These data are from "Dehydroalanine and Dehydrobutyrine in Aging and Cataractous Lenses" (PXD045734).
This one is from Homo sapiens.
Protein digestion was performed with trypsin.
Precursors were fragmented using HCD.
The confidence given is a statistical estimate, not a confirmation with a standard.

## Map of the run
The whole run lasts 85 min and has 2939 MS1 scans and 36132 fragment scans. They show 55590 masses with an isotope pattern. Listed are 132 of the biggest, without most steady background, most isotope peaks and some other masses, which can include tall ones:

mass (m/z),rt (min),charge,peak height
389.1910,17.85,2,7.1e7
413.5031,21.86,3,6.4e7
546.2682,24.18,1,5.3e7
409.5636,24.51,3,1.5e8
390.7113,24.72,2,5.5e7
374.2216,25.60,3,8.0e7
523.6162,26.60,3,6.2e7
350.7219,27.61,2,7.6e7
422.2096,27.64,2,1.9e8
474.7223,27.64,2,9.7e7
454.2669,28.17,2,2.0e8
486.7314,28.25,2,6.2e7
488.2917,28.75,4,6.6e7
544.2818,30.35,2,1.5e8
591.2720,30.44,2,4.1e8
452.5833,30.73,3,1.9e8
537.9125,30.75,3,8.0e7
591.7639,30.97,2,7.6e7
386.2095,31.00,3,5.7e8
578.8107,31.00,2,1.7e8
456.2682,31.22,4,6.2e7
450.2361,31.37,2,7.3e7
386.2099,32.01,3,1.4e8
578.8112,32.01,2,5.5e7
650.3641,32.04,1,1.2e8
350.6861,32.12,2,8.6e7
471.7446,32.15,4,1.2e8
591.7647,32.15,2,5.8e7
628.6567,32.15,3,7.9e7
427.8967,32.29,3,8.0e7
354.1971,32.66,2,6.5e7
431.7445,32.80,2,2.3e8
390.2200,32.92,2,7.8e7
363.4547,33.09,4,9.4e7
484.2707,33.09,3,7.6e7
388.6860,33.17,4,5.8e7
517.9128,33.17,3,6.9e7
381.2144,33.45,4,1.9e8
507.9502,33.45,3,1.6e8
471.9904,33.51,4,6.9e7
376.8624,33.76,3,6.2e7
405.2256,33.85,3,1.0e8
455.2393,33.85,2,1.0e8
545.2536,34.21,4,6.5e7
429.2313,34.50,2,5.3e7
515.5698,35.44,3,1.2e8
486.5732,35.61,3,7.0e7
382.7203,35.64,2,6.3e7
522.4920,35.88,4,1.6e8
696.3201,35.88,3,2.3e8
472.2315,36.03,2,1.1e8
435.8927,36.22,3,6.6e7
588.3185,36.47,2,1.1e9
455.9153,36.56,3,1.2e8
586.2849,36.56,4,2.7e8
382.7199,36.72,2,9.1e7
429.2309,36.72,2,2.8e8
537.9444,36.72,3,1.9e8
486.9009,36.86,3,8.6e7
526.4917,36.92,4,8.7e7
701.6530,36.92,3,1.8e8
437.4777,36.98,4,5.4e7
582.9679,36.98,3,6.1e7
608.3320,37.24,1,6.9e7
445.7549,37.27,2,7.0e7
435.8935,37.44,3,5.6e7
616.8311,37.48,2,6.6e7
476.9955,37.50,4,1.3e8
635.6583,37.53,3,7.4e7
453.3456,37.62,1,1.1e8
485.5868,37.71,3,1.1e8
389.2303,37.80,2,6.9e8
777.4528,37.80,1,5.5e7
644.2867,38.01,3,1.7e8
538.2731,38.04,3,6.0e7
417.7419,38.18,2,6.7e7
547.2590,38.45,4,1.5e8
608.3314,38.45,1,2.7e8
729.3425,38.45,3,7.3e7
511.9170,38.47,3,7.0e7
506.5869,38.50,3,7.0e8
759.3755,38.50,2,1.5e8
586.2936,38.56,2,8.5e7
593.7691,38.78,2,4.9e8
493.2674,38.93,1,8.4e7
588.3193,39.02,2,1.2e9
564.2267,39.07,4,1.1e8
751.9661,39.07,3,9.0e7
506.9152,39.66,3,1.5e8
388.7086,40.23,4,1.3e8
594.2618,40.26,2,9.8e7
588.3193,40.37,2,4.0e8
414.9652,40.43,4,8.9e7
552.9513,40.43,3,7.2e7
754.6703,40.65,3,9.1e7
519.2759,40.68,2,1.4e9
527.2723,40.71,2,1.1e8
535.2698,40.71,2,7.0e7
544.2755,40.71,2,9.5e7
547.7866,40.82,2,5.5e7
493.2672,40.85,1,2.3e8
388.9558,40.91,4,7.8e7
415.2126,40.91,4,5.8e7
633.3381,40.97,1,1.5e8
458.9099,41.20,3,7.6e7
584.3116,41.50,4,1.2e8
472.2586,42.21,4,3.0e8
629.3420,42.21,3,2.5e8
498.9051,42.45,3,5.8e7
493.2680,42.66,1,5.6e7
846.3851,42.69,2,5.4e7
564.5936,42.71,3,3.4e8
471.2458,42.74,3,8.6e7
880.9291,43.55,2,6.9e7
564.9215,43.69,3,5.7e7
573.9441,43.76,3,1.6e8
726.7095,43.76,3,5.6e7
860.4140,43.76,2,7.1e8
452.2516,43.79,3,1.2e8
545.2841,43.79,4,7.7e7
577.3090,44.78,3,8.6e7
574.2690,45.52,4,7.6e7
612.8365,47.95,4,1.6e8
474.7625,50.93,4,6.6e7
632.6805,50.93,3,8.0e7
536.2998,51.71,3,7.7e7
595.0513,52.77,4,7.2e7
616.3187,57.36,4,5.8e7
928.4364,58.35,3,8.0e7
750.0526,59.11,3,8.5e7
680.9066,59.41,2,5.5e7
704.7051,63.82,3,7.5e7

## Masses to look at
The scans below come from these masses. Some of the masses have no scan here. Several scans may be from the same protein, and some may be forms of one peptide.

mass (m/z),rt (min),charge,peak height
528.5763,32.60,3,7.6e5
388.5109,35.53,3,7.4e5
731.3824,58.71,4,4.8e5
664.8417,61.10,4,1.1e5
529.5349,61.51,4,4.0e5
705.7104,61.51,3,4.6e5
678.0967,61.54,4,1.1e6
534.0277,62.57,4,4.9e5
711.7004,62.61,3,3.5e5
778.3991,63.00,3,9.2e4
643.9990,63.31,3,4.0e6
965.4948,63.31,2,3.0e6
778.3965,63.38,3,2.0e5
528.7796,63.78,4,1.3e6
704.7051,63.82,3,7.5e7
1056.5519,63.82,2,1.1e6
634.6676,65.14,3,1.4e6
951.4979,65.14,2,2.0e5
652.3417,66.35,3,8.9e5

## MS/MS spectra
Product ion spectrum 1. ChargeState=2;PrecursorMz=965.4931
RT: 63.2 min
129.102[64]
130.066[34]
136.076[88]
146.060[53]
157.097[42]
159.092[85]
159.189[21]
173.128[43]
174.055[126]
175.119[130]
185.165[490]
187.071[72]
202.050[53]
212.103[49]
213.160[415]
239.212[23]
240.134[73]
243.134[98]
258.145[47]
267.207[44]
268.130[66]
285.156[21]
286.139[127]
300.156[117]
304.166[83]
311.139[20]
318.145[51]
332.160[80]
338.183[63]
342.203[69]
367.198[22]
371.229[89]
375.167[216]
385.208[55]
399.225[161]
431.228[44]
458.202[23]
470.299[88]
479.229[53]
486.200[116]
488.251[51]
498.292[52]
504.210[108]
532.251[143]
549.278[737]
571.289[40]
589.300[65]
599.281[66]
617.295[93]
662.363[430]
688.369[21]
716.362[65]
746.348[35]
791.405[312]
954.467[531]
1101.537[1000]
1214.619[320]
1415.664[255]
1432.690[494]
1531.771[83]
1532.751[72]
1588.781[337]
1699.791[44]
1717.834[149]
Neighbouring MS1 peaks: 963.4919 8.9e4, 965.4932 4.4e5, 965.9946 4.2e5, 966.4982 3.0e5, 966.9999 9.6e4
Suggested sequence: VLEGVW(diox)IFYELPNYR, probability 90%
Source protein: Gamma-crystallin S (CRYGS, P22914)
Peaks accounted for:
129.102[64] (int(GV-CO))
130.066[34] (n/a)
136.076[88] (Imm-Y)
146.060[53] (n/a)
157.097[42] (int(GV))
159.092[85] (Imm-W)
159.189[21] (n/a)
173.128[43] (n/a)
174.055[126] (n/a)
175.119[130] (y1)
185.165[490] (a2)
187.071[72] (int(EG))
202.050[53] (n/a)
212.103[49] (int(PN))
213.160[415] (b2)
239.212[23] (n/a)
240.134[73] (n/a)
243.134[98] (int(LE))
258.145[47] (n/a)
267.207[44] (n/a)
268.130[66] (int(EGV-H2O))
285.156[21] (n/a)
286.139[127] (int(EGV))
300.156[117] (int(LEG))
304.166[83] (int(W(diox)I-CO))
311.139[20] (int(FY))
318.145[51] (int(VW(diox)))
332.160[80] (int(W(diox)I))
338.183[63] (y2)
342.203[69] (b3)
367.198[22] (n/a)
371.229[89] (a4)
375.167[216] (int(GVW(diox)))
385.208[55] (n/a)
399.225[161] (b4)
431.228[44] (int(VW(diox)I))
458.202[23] (n/a)
470.299[88] (a5)
479.229[53] (int(W(diox)IF))
486.200[116] (n/a)
488.251[51] (int(GVW(diox)I))
498.292[52] (b5)
504.210[108] (int(EGVW(diox)))
532.251[143] (y4-NH3)
549.278[737] (y4)
571.289[40] (n/a)
589.300[65] (n/a)
599.281[66] (n/a)
617.295[93] (n/a)
662.363[430] (y5)
688.369[21] (a6)
716.362[65] (b6)
746.348[35] (n/a)
791.405[312] (y6)
954.467[531] (y7)
1101.537[1000] (y8)
1214.619[320] (y9)
1415.664[255] (y10-NH3)
1432.690[494] (y10)
1531.771[83] (y11)
1532.751[72] (n/a)
1588.781[337] (y12)
1699.791[44] (n/a)
1717.834[149] (y13)

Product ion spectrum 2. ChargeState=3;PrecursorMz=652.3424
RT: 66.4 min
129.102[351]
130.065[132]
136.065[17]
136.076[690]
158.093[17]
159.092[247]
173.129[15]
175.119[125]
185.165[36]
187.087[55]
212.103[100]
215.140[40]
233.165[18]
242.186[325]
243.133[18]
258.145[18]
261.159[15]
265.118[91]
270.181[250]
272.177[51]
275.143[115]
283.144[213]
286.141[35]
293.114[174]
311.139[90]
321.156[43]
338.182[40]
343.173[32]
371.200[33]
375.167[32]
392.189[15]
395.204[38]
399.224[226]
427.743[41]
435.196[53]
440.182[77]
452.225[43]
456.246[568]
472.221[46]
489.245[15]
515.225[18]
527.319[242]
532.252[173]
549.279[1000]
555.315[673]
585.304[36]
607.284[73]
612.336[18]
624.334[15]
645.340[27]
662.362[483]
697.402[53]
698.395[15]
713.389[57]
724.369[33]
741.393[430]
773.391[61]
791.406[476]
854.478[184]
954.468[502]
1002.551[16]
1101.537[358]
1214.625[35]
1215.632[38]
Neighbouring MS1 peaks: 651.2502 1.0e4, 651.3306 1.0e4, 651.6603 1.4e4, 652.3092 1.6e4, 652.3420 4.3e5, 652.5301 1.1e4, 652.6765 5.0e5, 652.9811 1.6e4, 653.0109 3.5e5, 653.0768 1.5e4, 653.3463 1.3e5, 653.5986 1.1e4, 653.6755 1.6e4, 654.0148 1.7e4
Compared with scan 1, the neutral mass is about 25.03 Da heavier. The peaks in common include that scan's y1, y2, y4, y5, y6, y7, y8 and y9. Shifted by that mass: scan 1's b6 to 741.393.
Suggested sequence: (cam)-VLEGVWIFYELPNYR, probability 75%
Source protein: Gamma-crystallin S (CRYGS, P22914), if the peptide is right
Peaks accounted for:
129.102[351] (a1)
130.065[132] (n/a)
136.065[17] (n/a)
136.076[690] (Imm-Y)
158.093[17] (y1-NH3)
159.092[247] (Imm-W)
173.129[15] (n/a)
175.119[125] (y1)
185.165[36] (n/a)
187.087[55] (n/a)
212.103[100] (int(PN))
215.140[40] (int(LE-CO))
233.165[18] (int(IF-CO))
242.186[325] (a2)
243.133[18] (int(LE))
258.145[18] (n/a)
261.159[15] (int(IF))
265.118[91] (int(YE-CO))
270.181[250] (b2)
272.177[51] (n/a)
275.143[115] (y4++)
283.144[213] (int(FY-CO))
286.141[35] (int(EGV))
293.114[174] (int(YE))
311.139[90] (int(FY))
321.156[43] (y2-NH3)
338.182[40] (y2)
343.173[32] (n/a)
371.200[33] (n/a)
375.167[32] (int(PNY))
392.189[15] (n/a)
395.204[38] (n/a)
399.224[226] (b3)
427.743[41] (n/a)
435.196[53] (y3-NH3)
440.182[77] (int(FYE))
452.225[43] (y3)
456.246[568] (b4)
472.221[46] (int(EGVW))
489.245[15] (n/a)
515.225[18] (n/a)
527.319[242] (a5)
532.252[173] (y4-NH3)
549.279[1000] (y4)
555.315[673] (b5)
585.304[36] (n/a)
607.284[73] (n/a)
612.336[18] (n/a)
624.334[15] (n/a)
645.340[27] (y5-NH3)
662.362[483] (y5)
697.402[53] (n/a)
698.395[15] (n/a)
713.389[57] (n/a)
724.369[33] (n/a)
741.393[430] (b6)
773.391[61] (y6-H2O)
791.406[476] (y6)
854.478[184] (b7)
954.468[502] (y7)
1002.551[16] (n/a)
1101.537[358] (y8)
1214.625[35] (y9)
1215.632[38] (y9 13C)

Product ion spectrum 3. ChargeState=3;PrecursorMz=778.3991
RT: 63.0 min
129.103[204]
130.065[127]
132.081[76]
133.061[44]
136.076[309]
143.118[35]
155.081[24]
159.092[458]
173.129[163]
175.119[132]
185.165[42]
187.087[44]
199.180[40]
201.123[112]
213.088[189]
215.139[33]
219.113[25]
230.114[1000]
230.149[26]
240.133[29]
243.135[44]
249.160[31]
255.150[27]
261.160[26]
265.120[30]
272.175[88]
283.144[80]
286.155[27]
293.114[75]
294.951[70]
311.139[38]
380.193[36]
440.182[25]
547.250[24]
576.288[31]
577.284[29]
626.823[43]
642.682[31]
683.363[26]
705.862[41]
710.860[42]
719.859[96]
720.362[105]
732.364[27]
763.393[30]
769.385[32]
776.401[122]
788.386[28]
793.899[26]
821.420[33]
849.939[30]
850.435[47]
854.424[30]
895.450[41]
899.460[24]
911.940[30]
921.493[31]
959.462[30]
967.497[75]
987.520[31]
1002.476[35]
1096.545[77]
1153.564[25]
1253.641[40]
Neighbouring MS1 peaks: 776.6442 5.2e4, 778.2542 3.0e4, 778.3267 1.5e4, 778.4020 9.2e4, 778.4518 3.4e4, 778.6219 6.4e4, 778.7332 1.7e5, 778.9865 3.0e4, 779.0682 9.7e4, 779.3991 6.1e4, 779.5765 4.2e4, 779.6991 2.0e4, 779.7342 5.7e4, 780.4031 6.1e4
Suggested sequence: EIHSC(cam)KVLEGVWIFYELPN, probability 99%
Source protein: Gamma-crystallin S (CRYGS, P22914)
Peaks accounted for:
129.103[204] (n/a)
130.065[127] (n/a)
132.081[76] (n/a)
133.061[44] (y1)
136.076[309] (Imm-Y)
143.118[35] (n/a)
155.081[24] (n/a)
159.092[458] (Imm-W)
173.129[163] (n/a)
175.119[132] (n/a)
185.165[42] (n/a)
187.087[44] (n/a)
199.180[40] (n/a)
201.123[112] (n/a)
213.088[189] (y2-NH3)
215.139[33] (a2)
219.113[25] (n/a)
230.114[1000] (y2)
230.149[26] (n/a)
240.133[29] (n/a)
243.135[44] (b2)
249.160[31] (n/a)
255.150[27] (n/a)
261.160[26] (int(IF))
265.120[30] (int(YE-CO))
272.175[88] (n/a)
283.144[80] (int(FY-CO))
286.155[27] (int(VW))
293.114[75] (int(YE))
294.951[70] (n/a)
311.139[38] (int(FY))
380.193[36] (b3)
440.182[25] (int(FYE))
547.250[24] (n/a)
576.288[31] (n/a)
577.284[29] (b10++)
626.823[43] (b11++)
642.682[31] (n/a)
683.363[26] (n/a)
705.862[41] (n/a)
710.860[42] (b12-H2O++)
719.859[96] (b12++)
720.362[105] (b12++ 13C)
732.364[27] (n/a)
763.393[30] (n/a)
769.385[32] (n/a)
776.401[122] (b13++)
788.386[28] (n/a)
793.899[26] (n/a)
821.420[33] (n/a)
849.939[30] (b14++)
850.435[47] (b14++ 13C)
854.424[30] (b7)
895.450[41] (y7)
899.460[24] (n/a)
911.940[30] (n/a)
921.493[31] (n/a)
959.462[30] (n/a)
967.497[75] (b8)
987.520[31] (n/a)
1002.476[35] (n/a)
1096.545[77] (b9)
1153.564[25] (b10)
1253.641[40] (n/a)

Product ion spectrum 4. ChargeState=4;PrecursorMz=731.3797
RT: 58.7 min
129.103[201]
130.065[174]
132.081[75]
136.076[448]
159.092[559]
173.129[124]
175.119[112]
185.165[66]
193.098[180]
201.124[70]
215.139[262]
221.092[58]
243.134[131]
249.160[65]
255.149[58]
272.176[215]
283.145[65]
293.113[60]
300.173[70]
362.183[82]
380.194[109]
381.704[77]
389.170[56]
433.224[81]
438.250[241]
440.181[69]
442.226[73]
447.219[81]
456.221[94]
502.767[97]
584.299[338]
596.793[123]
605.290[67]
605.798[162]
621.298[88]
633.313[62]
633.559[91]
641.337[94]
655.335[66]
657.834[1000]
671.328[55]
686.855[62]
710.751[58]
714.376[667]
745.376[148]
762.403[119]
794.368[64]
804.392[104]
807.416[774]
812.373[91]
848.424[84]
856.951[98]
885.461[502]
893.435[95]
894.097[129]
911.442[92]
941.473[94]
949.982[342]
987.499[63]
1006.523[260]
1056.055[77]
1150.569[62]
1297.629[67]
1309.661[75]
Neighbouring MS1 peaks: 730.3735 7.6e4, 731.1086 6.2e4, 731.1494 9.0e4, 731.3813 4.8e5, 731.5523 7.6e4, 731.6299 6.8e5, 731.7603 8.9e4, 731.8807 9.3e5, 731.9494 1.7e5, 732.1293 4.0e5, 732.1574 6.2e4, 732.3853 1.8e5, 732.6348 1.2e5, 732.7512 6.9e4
Suggested sequence: EIHSC(cam)K(cam)VLEGVWIFYELPNYRGR, probability 70%
Source protein: Gamma-crystallin S (CRYGS, P22914), if the peptide is right
Peaks accounted for:
129.103[201] (n/a)
130.065[174] (n/a)
132.081[75] (n/a)
136.076[448] (Imm-Y)
159.092[559] (Imm-W)
173.129[124] (n/a)
175.119[112] (y1)
185.165[66] (n/a)
193.098[180] (n/a)
201.124[70] (n/a)
215.139[262] (a2)
221.092[58] (n/a)
243.134[131] (b2)
249.160[65] (n/a)
255.149[58] (n/a)
272.176[215] (int(WI-CO))
283.145[65] (n/a)
293.113[60] (int(YE))
300.173[70] (int(WI))
362.183[82] (b3-H2O)
380.194[109] (b3)
381.704[77] (y6++)
389.170[56] (n/a)
433.224[81] (n/a)
438.250[241] (y7++)
440.181[69] (int(FYE))
442.226[73] (n/a)
447.219[81] (b7-H2O++)
456.221[94] (b7++)
502.767[97] (y8++)
584.299[338] (y9++)
596.793[123] (b10-H2O++)
605.290[67] (n/a)
605.798[162] (b10++)
621.298[88] (n/a)
633.313[62] (n/a)
633.559[91] (n/a)
641.337[94] (n/a)
655.335[66] (b11++)
657.834[1000] (y10++)
671.328[55] (n/a)
686.855[62] (n/a)
710.751[58] (n/a)
714.376[667] (y11++)
745.376[148] (y6-NH3)
762.403[119] (y6)
794.368[64] (b6-H2O)
804.392[104] (n/a)
807.416[774] (y12++)
812.373[91] (b6)
848.424[84] (n/a)
856.951[98] (y13++)
885.461[502] (y14++)
893.435[95] (b7-H2O)
894.097[129] (n/a)
911.442[92] (b7)
941.473[94] (y15-NH3++)
949.982[342] (y15++)
987.499[63] (y8-NH3)
1006.523[260] (y16++)
1056.055[77] (y17++)
1150.569[62] (y9-NH3)
1297.629[67] (y10-NH3)
1309.661[75] (b11)

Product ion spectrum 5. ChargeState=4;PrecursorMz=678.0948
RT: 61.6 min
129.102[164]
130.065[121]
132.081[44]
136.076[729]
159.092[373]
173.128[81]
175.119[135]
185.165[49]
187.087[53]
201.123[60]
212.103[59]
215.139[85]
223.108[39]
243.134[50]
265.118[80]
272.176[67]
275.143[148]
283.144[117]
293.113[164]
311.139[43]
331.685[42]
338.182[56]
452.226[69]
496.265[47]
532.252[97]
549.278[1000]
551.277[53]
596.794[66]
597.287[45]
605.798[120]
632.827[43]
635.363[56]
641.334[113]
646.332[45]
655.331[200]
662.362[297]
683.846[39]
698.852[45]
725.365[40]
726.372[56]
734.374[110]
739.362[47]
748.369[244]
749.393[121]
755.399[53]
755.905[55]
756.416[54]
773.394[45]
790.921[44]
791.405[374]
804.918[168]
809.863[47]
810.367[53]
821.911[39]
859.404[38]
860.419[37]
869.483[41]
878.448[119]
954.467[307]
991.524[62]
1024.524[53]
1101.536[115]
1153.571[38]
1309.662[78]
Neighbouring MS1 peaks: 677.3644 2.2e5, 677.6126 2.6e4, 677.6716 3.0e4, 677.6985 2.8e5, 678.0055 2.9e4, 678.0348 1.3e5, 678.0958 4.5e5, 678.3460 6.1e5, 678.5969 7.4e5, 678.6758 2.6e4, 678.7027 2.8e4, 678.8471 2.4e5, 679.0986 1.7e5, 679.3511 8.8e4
Suggested sequence: EIHSC(cam)K(cam)VLEGVWIFYELPNYR, probability 35%; else EIH(cam)SC(cam)KVLEGVWIFYELPNYR, probability 25%; else (cam)-EIHSC(cam)KVLEGVWIFYELPNYR, probability 10%
Too few site-determining ions to place the modification firmly.
Source protein: Gamma-crystallin S (CRYGS, P22914), if the peptide is right
Peaks accounted for, taking the likeliest candidate:
129.102[164] (n/a)
130.065[121] (n/a)
132.081[44] (n/a)
136.076[729] (Imm-Y)
159.092[373] (Imm-W)
173.128[81] (n/a)
175.119[135] (y1)
185.165[49] (n/a)
187.087[53] (n/a)
201.123[60] (n/a)
212.103[59] (int(PN))
215.139[85] (a2)
223.108[39] (n/a)
243.134[50] (b2)
265.118[80] (int(YE-CO))
272.176[67] (n/a)
275.143[148] (y4++)
283.144[117] (int(FY-CO))
293.113[164] (int(YE))
311.139[43] (int(FY))
331.685[42] (y5++)
338.182[56] (y2)
452.226[69] (y3)
496.265[47] (n/a)
532.252[97] (y4-NH3)
549.278[1000] (y4)
551.277[53] (y8++)
596.794[66] (b10-H2O++)
597.287[45] (b10-NH3++)
605.798[120] (b10++)
632.827[43] (n/a)
635.363[56] (n/a)
641.334[113] (n/a)
646.332[45] (b11-H2O++)
655.331[200] (b11++)
662.362[297] (y5)
683.846[39] (n/a)
698.852[45] (n/a)
725.365[40] (n/a)
726.372[56] (n/a)
734.374[110] (n/a)
739.362[47] (b12-H2O++)
748.369[244] (b12++)
749.393[121] (n/a)
755.399[53] (n/a)
755.905[55] (n/a)
756.416[54] (n/a)
773.394[45] (y6-H2O)
790.921[44] (n/a)
791.405[374] (y6)
804.918[168] (b13++)
809.863[47] (n/a)
810.367[53] (n/a)
821.911[39] (n/a)
859.404[38] (n/a)
860.419[37] (n/a)
869.483[41] (n/a)
878.448[119] (b14++)
954.467[307] (y7)
991.524[62] (n/a)
1024.524[53] (b8)
1101.536[115] (y8)
1153.571[38] (b9)
1309.662[78] (b11)

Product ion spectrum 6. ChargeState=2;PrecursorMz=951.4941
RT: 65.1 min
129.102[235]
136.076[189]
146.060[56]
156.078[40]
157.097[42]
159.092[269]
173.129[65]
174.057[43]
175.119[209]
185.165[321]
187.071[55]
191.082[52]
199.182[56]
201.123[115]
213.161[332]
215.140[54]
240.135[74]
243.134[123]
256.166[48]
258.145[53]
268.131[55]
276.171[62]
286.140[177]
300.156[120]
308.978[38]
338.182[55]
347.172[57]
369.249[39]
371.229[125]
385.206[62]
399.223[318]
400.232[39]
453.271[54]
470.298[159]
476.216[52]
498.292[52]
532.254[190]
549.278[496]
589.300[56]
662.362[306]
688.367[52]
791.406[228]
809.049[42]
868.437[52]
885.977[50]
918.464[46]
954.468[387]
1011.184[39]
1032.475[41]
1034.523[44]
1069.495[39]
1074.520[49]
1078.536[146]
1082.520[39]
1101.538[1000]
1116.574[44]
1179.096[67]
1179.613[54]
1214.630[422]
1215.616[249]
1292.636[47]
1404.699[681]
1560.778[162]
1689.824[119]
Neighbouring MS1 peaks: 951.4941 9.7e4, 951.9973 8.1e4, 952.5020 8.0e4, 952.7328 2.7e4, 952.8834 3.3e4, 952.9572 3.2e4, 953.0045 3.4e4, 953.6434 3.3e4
Compared with scan 1, this peptide measures about 28.00 Da lighter. Shared peaks include that scan's y1, y2, y4, y5, y6, y7, y8 and y9. Shifted by that mass: scan 1's b6 to 688.367, y10 to 1404.699, y12 to 1560.778, y13 to 1689.824.
Suggested sequence: VLEGVW(kyn)IFYELPNYR, probability 90%
Source protein: Gamma-crystallin S (CRYGS, P22914)
Peaks accounted for:
129.102[235] (int(GV-CO))
136.076[189] (Imm-Y)
146.060[56] (n/a)
156.078[40] (n/a)
157.097[42] (int(GV))
159.092[269] (Imm-W)
173.129[65] (n/a)
174.057[43] (n/a)
175.119[209] (y1)
185.165[321] (a2)
187.071[55] (int(EG))
191.082[52] (n/a)
199.182[56] (n/a)
201.123[115] (n/a)
213.161[332] (b2)
215.140[54] (int(LE-CO))
240.135[74] (n/a)
243.134[123] (int(LE))
256.166[48] (n/a)
258.145[53] (n/a)
268.131[55] (int(EGV-H2O))
276.171[62] (n/a)
286.140[177] (int(EGV))
300.156[120] (int(LEG))
308.978[38] (n/a)
338.182[55] (y2)
347.172[57] (int(GVW(kyn)))
369.249[39] (n/a)
371.229[125] (a4)
385.206[62] (n/a)
399.223[318] (b4)
400.232[39] (n/a)
453.271[54] (n/a)
470.298[159] (a5)
476.216[52] (int(EGVW(kyn)))
498.292[52] (b5)
532.254[190] (y4-NH3)
549.278[496] (y4)
589.300[56] (n/a)
662.362[306] (y5)
688.367[52] (b6)
791.406[228] (y6)
809.049[42] (n/a)
868.437[52] (n/a)
885.977[50] (n/a)
918.464[46] (n/a)
954.468[387] (y7)
1011.184[39] (n/a)
1032.475[41] (n/a)
1034.523[44] (n/a)
1069.495[39] (n/a)
1074.520[49] (n/a)
1078.536[146] (n/a)
1082.520[39] (n/a)
1101.538[1000] (y8)
1116.574[44] (n/a)
1179.096[67] (n/a)
1179.613[54] (n/a)
1214.630[422] (y9)
1215.616[249] (n/a)
1292.636[47] (n/a)
1404.699[681] (y10)
1560.778[162] (y12)
1689.824[119] (y13)

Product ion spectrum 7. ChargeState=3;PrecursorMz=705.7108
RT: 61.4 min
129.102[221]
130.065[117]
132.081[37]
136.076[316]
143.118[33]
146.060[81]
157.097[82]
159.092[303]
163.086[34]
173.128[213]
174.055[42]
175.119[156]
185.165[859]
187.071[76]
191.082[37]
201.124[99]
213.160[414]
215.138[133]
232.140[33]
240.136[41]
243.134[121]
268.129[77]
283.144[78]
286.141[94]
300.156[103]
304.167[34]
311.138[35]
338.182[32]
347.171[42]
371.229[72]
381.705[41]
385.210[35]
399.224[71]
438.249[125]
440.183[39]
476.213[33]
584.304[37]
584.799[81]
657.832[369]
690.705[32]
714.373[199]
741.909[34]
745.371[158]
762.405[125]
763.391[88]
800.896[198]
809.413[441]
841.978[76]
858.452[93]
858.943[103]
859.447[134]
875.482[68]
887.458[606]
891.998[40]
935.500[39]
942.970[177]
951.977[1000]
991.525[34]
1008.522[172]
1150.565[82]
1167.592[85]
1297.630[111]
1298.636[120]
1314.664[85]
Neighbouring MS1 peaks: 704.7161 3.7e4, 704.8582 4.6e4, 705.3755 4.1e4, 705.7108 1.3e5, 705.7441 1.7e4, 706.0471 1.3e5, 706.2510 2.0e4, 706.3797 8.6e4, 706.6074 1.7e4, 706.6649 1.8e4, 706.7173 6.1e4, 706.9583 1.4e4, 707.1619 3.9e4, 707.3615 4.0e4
Relative to scan 6, the neutral mass is about 213.14 Da heavier. Recurring here: scan 6's b2, b4 and y1. Moved by the same mass: that scan's y4 to 762.405 (y6 here), y5 to 875.482 (y7 here), y7 to 1167.592 (y9 here), y8 to 1314.664 (y10 here).
Suggested sequence: VLEGVW(kyn)IFYELPNYRGR, probability 90%
Source protein: Gamma-crystallin S (CRYGS, P22914)
Peaks accounted for:
129.102[221] (int(GV-CO))
130.065[117] (n/a)
132.081[37] (n/a)
136.076[316] (Imm-Y)
143.118[33] (n/a)
146.060[81] (n/a)
157.097[82] (int(GV))
159.092[303] (Imm-W)
163.086[34] (n/a)
173.128[213] (n/a)
174.055[42] (n/a)
175.119[156] (y1)
185.165[859] (a2)
187.071[76] (int(EG))
191.082[37] (n/a)
201.124[99] (n/a)
213.160[414] (b2)
215.138[133] (int(LE-CO))
232.140[33] (y2)
240.136[41] (n/a)
243.134[121] (int(LE))
268.129[77] (int(EGV-H2O))
283.144[78] (int(FY-CO))
286.141[94] (int(EGV))
300.156[103] (int(LEG))
304.167[34] (int(W(kyn)I))
311.138[35] (int(FY))
338.182[32] (n/a)
347.171[42] (int(GVW(kyn)))
371.229[72] (a4)
381.705[41] (y6++)
385.210[35] (n/a)
399.224[71] (b4)
438.249[125] (y7++)
440.183[39] (int(FYE))
476.213[33] (int(EGVW(kyn)))
584.304[37] (y9++)
584.799[81] (n/a)
657.832[369] (y10++)
690.705[32] (n/a)
714.373[199] (y11++)
741.909[34] (n/a)
745.371[158] (y6-NH3)
762.405[125] (y6)
763.391[88] (n/a)
800.896[198] (y12-NH3++)
809.413[441] (y12++)
841.978[76] (n/a)
858.452[93] (y7-NH3)
858.943[103] (y13++)
859.447[134] (y13++ 13C)
875.482[68] (y7)
887.458[606] (y14++)
891.998[40] (n/a)
935.500[39] (n/a)
942.970[177] (y15-H2O++)
951.977[1000] (y15++)
991.525[34] (n/a)
1008.522[172] (y16++)
1150.565[82] (y9-NH3)
1167.592[85] (y9)
1297.630[111] (y10-NH3)
1298.636[120] (y10-NH3 13C)
1314.664[85] (y10)

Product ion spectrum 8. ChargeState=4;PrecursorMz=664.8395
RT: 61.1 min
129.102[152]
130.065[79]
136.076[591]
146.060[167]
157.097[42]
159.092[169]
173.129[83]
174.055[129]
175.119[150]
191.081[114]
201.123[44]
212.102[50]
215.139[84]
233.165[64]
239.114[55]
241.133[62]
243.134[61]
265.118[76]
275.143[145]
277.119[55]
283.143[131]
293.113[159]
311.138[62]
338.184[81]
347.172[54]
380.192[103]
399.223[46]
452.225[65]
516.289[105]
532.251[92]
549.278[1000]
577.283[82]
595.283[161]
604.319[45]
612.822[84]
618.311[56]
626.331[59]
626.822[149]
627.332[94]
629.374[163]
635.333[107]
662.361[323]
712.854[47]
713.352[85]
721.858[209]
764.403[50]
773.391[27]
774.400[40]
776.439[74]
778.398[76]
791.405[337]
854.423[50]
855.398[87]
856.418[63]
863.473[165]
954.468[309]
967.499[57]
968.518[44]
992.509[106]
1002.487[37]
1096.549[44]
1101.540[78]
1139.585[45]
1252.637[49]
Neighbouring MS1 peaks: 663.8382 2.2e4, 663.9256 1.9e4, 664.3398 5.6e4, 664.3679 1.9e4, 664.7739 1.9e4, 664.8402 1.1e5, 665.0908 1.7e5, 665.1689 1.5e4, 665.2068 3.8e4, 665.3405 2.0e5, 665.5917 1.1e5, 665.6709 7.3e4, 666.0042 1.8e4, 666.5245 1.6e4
Compared with scan 6, this peptide measures about 754.36 Da heavier. The peaks in common include that scan's y1, y2, y4, y5, y6, y7 and y8. Shifted by that mass: scan 6's b2 to 967.499 (b8 here), b5 to 1252.637 (b11 here).
Suggested sequence: EIHSC(cam)KVLEGVW(kyn)IFYELPNYR, probability 90%
Source protein: Gamma-crystallin S (CRYGS, P22914)
Peaks accounted for:
129.102[152] (int(GV-CO))
130.065[79] (n/a)
136.076[591] (Imm-Y)
146.060[167] (n/a)
157.097[42] (int(GV))
159.092[169] (Imm-W)
173.129[83] (n/a)
174.055[129] (n/a)
175.119[150] (y1)
191.081[114] (n/a)
201.123[44] (n/a)
212.102[50] (int(PN))
215.139[84] (a2)
233.165[64] (n/a)
239.114[55] (n/a)
241.133[62] (n/a)
243.134[61] (b2)
265.118[76] (int(YE-CO))
275.143[145] (y4++)
277.119[55] (n/a)
283.143[131] (int(FY-CO))
293.113[159] (int(YE))
311.138[62] (int(FY))
338.184[81] (y2)
347.172[54] (int(GVW(kyn)))
380.192[103] (b3)
399.223[46] (int(VLEG))
452.225[65] (y3)
516.289[105] (n/a)
532.251[92] (y4-NH3)
549.278[1000] (y4)
577.283[82] (b10++)
595.283[161] (n/a)
604.319[45] (n/a)
612.822[84] (n/a)
618.311[56] (b11-NH3++)
626.331[59] (n/a)
626.822[149] (b11++)
627.332[94] (n/a)
629.374[163] (n/a)
635.333[107] (n/a)
662.361[323] (y5)
712.854[47] (b12-H2O++)
713.352[85] (b12-NH3++)
721.858[209] (b12++)
764.403[50] (n/a)
773.391[27] (y6-H2O)
774.400[40] (n/a)
776.439[74] (n/a)
778.398[76] (b13++)
791.405[337] (y6)
854.423[50] (b7)
855.398[87] (n/a)
856.418[63] (n/a)
863.473[165] (n/a)
954.468[309] (y7)
967.499[57] (b8)
968.518[44] (n/a)
992.509[106] (n/a)
1002.487[37] (n/a)
1096.549[44] (b9)
1101.540[78] (y8)
1139.585[45] (n/a)
1252.637[49] (b11)

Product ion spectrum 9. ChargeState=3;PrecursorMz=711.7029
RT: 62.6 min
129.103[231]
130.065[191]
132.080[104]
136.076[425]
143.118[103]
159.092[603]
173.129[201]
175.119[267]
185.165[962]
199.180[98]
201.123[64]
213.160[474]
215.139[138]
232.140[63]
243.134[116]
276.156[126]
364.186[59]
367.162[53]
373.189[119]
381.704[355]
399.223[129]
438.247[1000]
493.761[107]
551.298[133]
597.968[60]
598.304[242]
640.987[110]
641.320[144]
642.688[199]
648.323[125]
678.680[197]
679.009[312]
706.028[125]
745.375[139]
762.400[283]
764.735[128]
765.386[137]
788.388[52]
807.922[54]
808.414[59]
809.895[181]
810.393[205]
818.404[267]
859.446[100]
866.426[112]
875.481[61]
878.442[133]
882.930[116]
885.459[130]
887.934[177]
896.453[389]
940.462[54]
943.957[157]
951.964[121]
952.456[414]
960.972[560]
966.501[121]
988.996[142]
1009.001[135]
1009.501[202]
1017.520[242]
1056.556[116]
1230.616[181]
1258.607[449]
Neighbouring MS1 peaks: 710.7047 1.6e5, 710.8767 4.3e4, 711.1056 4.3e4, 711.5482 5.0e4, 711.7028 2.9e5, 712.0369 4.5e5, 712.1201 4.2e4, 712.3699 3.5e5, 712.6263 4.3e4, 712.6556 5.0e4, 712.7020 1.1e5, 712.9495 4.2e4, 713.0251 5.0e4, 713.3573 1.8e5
Compared with scan 7, this peptide measures about 17.98 Da heavier. Recurring here: that scan's b2, b4, y1, y2, y6, y6++, y7 and y7++. Shifted by that mass, divided by the ion's charge: that scan's y12++ to 818.404, y14++ to 896.453, y15++ to 960.972, y16++ to 1017.520.
Suggested sequence: VLEGVWIFYELPNYRGR and a sodium ion in place of a proton (+21.982 Da), position not fixed by the fragments, probability 90%
Source protein: Gamma-crystallin S (CRYGS, P22914)
Peaks accounted for:
129.103[231] (n/a)
130.065[191] (n/a)
132.080[104] (n/a)
136.076[425] (Imm-Y)
143.118[103] (n/a)
159.092[603] (Imm-W)
173.129[201] (n/a)
175.119[267] (y1)
185.165[962] (a2)
199.180[98] (n/a)
201.123[64] (n/a)
213.160[474] (b2)
215.139[138] (int(LE-CO))
232.140[63] (y2)
243.134[116] (int(LE))
276.156[126] (y4++)
364.186[59] (n/a)
367.162[53] (n/a)
373.189[119] (y6-NH3++)
381.704[355] (y6++)
399.223[129] (b4)
438.247[1000] (y7++)
493.761[107] (n/a)
551.298[133] (y4)
597.968[60] (y14+++)
598.304[242] (n/a)
640.987[110] (y15+++)
641.320[144] (y15+++ 13C)
642.688[199] (n/a)
648.323[125] (y5-NH3)
678.680[197] (y16+++)
679.009[312] (y16+++ 13C)
706.028[125] (parent-NH3+++)
745.375[139] (y6-NH3)
762.400[283] (y6)
764.735[128] (n/a)
765.386[137] (n/a)
788.388[52] (n/a)
807.922[54] (n/a)
808.414[59] (n/a)
809.895[181] (y12-NH3++)
810.393[205] (y12-NH3++ 13C)
818.404[267] (y12++)
859.446[100] (n/a)
866.426[112] (n/a)
875.481[61] (y7)
878.442[133] (n/a)
882.930[116] (n/a)
885.459[130] (n/a)
887.934[177] (y14-NH3++)
896.453[389] (y14++)
940.462[54] (n/a)
943.957[157] (n/a)
951.964[121] (y15-H2O++)
952.456[414] (y15-NH3++)
960.972[560] (y15++)
966.501[121] (n/a)
988.996[142] (n/a)
1009.001[135] (y16-NH3++)
1009.501[202] (y16-NH3++ 13C)
1017.520[242] (y16++)
1056.556[116] (n/a)
1230.616[181] (a10)
1258.607[449] (b10)

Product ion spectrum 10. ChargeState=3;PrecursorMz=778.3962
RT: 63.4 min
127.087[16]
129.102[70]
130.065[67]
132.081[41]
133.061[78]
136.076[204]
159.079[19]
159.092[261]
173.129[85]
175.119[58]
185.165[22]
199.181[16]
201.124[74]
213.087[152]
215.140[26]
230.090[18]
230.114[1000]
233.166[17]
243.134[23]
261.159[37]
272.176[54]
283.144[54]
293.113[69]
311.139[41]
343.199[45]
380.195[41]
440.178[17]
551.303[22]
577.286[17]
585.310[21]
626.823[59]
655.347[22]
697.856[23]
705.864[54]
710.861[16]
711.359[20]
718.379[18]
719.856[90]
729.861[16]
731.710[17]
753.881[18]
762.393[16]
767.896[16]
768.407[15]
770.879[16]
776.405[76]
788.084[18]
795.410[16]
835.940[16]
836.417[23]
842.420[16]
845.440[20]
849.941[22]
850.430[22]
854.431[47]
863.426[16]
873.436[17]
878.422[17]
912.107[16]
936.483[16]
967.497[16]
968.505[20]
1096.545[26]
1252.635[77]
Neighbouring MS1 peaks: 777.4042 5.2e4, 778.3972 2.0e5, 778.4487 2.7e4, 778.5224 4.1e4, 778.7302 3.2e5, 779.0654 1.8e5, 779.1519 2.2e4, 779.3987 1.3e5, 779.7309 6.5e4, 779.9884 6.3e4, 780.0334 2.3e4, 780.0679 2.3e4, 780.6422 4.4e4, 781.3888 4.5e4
The same precursor as scan 3 and at about the same time. Shared peaks include scan 3's b9, b10++, b11++, b12++, b13++, b14++, y1 and y2.
Suggested sequence: EIHSC(cam)KVLEGVWIFYELPN, probability 99%
Source protein: Gamma-crystallin S (CRYGS, P22914)
Peaks accounted for:
127.087[16] (n/a)
129.102[70] (n/a)
130.065[67] (n/a)
132.081[41] (n/a)
133.061[78] (y1)
136.076[204] (Imm-Y)
159.079[19] (n/a)
159.092[261] (Imm-W)
173.129[85] (n/a)
175.119[58] (n/a)
185.165[22] (n/a)
199.181[16] (n/a)
201.124[74] (n/a)
213.087[152] (y2-NH3)
215.140[26] (a2)
230.090[18] (n/a)
230.114[1000] (y2)
233.166[17] (int(IF-CO))
243.134[23] (b2)
261.159[37] (int(IF))
272.176[54] (n/a)
283.144[54] (int(FY-CO))
293.113[69] (int(YE))
311.139[41] (int(FY))
343.199[45] (y3)
380.195[41] (b3)
440.178[17] (int(FYE))
551.303[22] (n/a)
577.286[17] (b10++)
585.310[21] (n/a)
626.823[59] (b11++)
655.347[22] (n/a)
697.856[23] (n/a)
705.864[54] (n/a)
710.861[16] (b12-H2O++)
711.359[20] (b12-NH3++)
718.379[18] (n/a)
719.856[90] (b12++)
729.861[16] (n/a)
731.710[17] (n/a)
753.881[18] (n/a)
762.393[16] (n/a)
767.896[16] (b13-NH3++)
768.407[15] (n/a)
770.879[16] (n/a)
776.405[76] (b13++)
788.084[18] (n/a)
795.410[16] (n/a)
835.940[16] (n/a)
836.417[23] (b7-H2O)
842.420[16] (n/a)
845.440[20] (y14-NH3++)
849.941[22] (b14++)
850.430[22] (n/a)
854.431[47] (b7)
863.426[16] (n/a)
873.436[17] (n/a)
878.422[17] (y7-NH3)
912.107[16] (n/a)
936.483[16] (n/a)
967.497[16] (b8)
968.505[20] (n/a)
1096.545[26] (b9)
1252.635[77] (b11)

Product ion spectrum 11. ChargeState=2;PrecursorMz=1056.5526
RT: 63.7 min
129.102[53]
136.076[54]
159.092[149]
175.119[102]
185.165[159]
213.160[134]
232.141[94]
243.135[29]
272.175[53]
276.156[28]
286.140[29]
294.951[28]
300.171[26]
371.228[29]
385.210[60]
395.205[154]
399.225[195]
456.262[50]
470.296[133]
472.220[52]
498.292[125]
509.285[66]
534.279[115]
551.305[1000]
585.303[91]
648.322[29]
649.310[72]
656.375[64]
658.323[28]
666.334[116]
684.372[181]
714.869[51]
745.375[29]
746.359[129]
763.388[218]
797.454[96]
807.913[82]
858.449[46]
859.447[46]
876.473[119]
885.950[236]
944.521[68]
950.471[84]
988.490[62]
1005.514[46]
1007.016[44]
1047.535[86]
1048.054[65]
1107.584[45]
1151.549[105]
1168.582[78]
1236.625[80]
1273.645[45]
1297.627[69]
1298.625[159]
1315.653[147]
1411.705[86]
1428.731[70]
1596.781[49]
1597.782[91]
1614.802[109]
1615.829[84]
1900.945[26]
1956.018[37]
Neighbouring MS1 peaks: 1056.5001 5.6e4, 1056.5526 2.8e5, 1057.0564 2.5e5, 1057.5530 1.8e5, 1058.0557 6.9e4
Against scan 7, the neutral mass is about 3.02 Da lighter. Recurring here: scan 7's b2, b4, y1 and y2. Shifted by that mass, divided by the ion's charge: that scan's y12++ to 807.913, y14++ to 885.950, y15++ to 950.471, y16++ to 1007.016.
Suggested sequence: VLEGVWIFYELPN(deam)YRGR, probability 99%
Source protein: Gamma-crystallin S (CRYGS, P22914)
Peaks accounted for:
129.102[53] (n/a)
136.076[54] (Imm-Y)
159.092[149] (Imm-W)
175.119[102] (y1)
185.165[159] (a2)
213.160[134] (b2)
232.141[94] (y2)
243.135[29] (int(LE))
272.175[53] (int(WI-CO))
276.156[28] (n/a)
286.140[29] (int(EGV))
294.951[28] (n/a)
300.171[26] (int(WI))
371.228[29] (a4)
385.210[60] (n/a)
395.205[154] (n/a)
399.225[195] (b4)
456.262[50] (int(GVWI))
470.296[133] (a5)
472.220[52] (int(EGVW))
498.292[125] (b5)
509.285[66] (n/a)
534.279[115] (y4-NH3)
551.305[1000] (y4)
585.303[91] (n/a)
648.322[29] (n/a)
649.310[72] (y5-NH3)
656.375[64] (a6)
658.323[28] (y10++)
666.334[116] (y5)
684.372[181] (b6)
714.869[51] (y11++)
745.375[29] (n/a)
746.359[129] (y6-NH3)
763.388[218] (y6)
797.454[96] (b7)
807.913[82] (y12++)
858.449[46] (n/a)
859.447[46] (y7-NH3)
876.473[119] (y7)
885.950[236] (y14++)
944.521[68] (b8)
950.471[84] (y15++)
988.490[62] (y8-NH3)
1005.514[46] (y8)
1007.016[44] (y16++)
1047.535[86] (parent-H2O++)
1048.054[65] (n/a)
1107.584[45] (b9)
1151.549[105] (y9-NH3)
1168.582[78] (y9)
1236.625[80] (b10)
1273.645[45] (n/a)
1297.627[69] (y10-H2O)
1298.625[159] (y10-NH3)
1315.653[147] (y10)
1411.705[86] (y11-NH3)
1428.731[70] (y11)
1596.781[49] (y12-H2O)
1597.782[91] (y12-NH3)
1614.802[109] (y12)
1615.829[84] (n/a)
1900.945[26] (n/a)
1956.018[37] (n/a)

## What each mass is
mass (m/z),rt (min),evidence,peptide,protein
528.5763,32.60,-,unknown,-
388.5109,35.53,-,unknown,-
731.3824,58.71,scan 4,EIHSC(cam)K(cam)VLEGVWIFYELPNYRGR (uncertain),"CRYGS, if the peptide is right"
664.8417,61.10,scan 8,EIHSC(cam)KVLEGVW(kyn)IFYELPNYR,CRYGS
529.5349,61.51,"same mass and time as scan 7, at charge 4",VLEGVW(kyn)IFYELPNYRGR,CRYGS
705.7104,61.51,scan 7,VLEGVW(kyn)IFYELPNYRGR,CRYGS
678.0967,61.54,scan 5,EIHSC(cam)K(cam)VLEGVWIFYELPNYR (only a guess),"CRYGS, if the peptide is right"
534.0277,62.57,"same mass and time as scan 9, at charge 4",VLEGVWIFYELPNYRGR with a sodium ion in place of a proton (+21.982 Da); the site is not settled,CRYGS
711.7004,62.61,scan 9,"VLEGVWIFYELPNYRGR plus a sodium ion in place of a proton (+21.982 Da), site not determined",CRYGS
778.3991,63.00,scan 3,EIHSC(cam)KVLEGVWIFYELPN,CRYGS
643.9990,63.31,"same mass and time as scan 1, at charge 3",VLEGVW(diox)IFYELPNYR,CRYGS
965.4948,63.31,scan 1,VLEGVW(diox)IFYELPNYR,CRYGS
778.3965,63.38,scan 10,EIHSC(cam)KVLEGVWIFYELPN,CRYGS
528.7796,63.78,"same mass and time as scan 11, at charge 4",VLEGVWIFYELPN(deam)YRGR,CRYGS
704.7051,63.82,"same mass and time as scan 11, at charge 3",VLEGVWIFYELPN(deam)YRGR,CRYGS
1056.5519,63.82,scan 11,VLEGVWIFYELPN(deam)YRGR,CRYGS
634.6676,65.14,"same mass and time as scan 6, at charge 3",VLEGVW(kyn)IFYELPNYR,CRYGS
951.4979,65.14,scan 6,VLEGVW(kyn)IFYELPNYR,CRYGS
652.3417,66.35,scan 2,(cam)-VLEGVWIFYELPNYR (uncertain),"CRYGS, if the peptide is right"

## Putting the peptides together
- Scans 1, 3, 6, 7, 8, 9, 10 and 11: 4 peptides of Gamma-crystallin S (CRYGS, P22914). These scans cover residues 126-148 of its 178 residues. Scans 2, 4 and 5 may belong here too.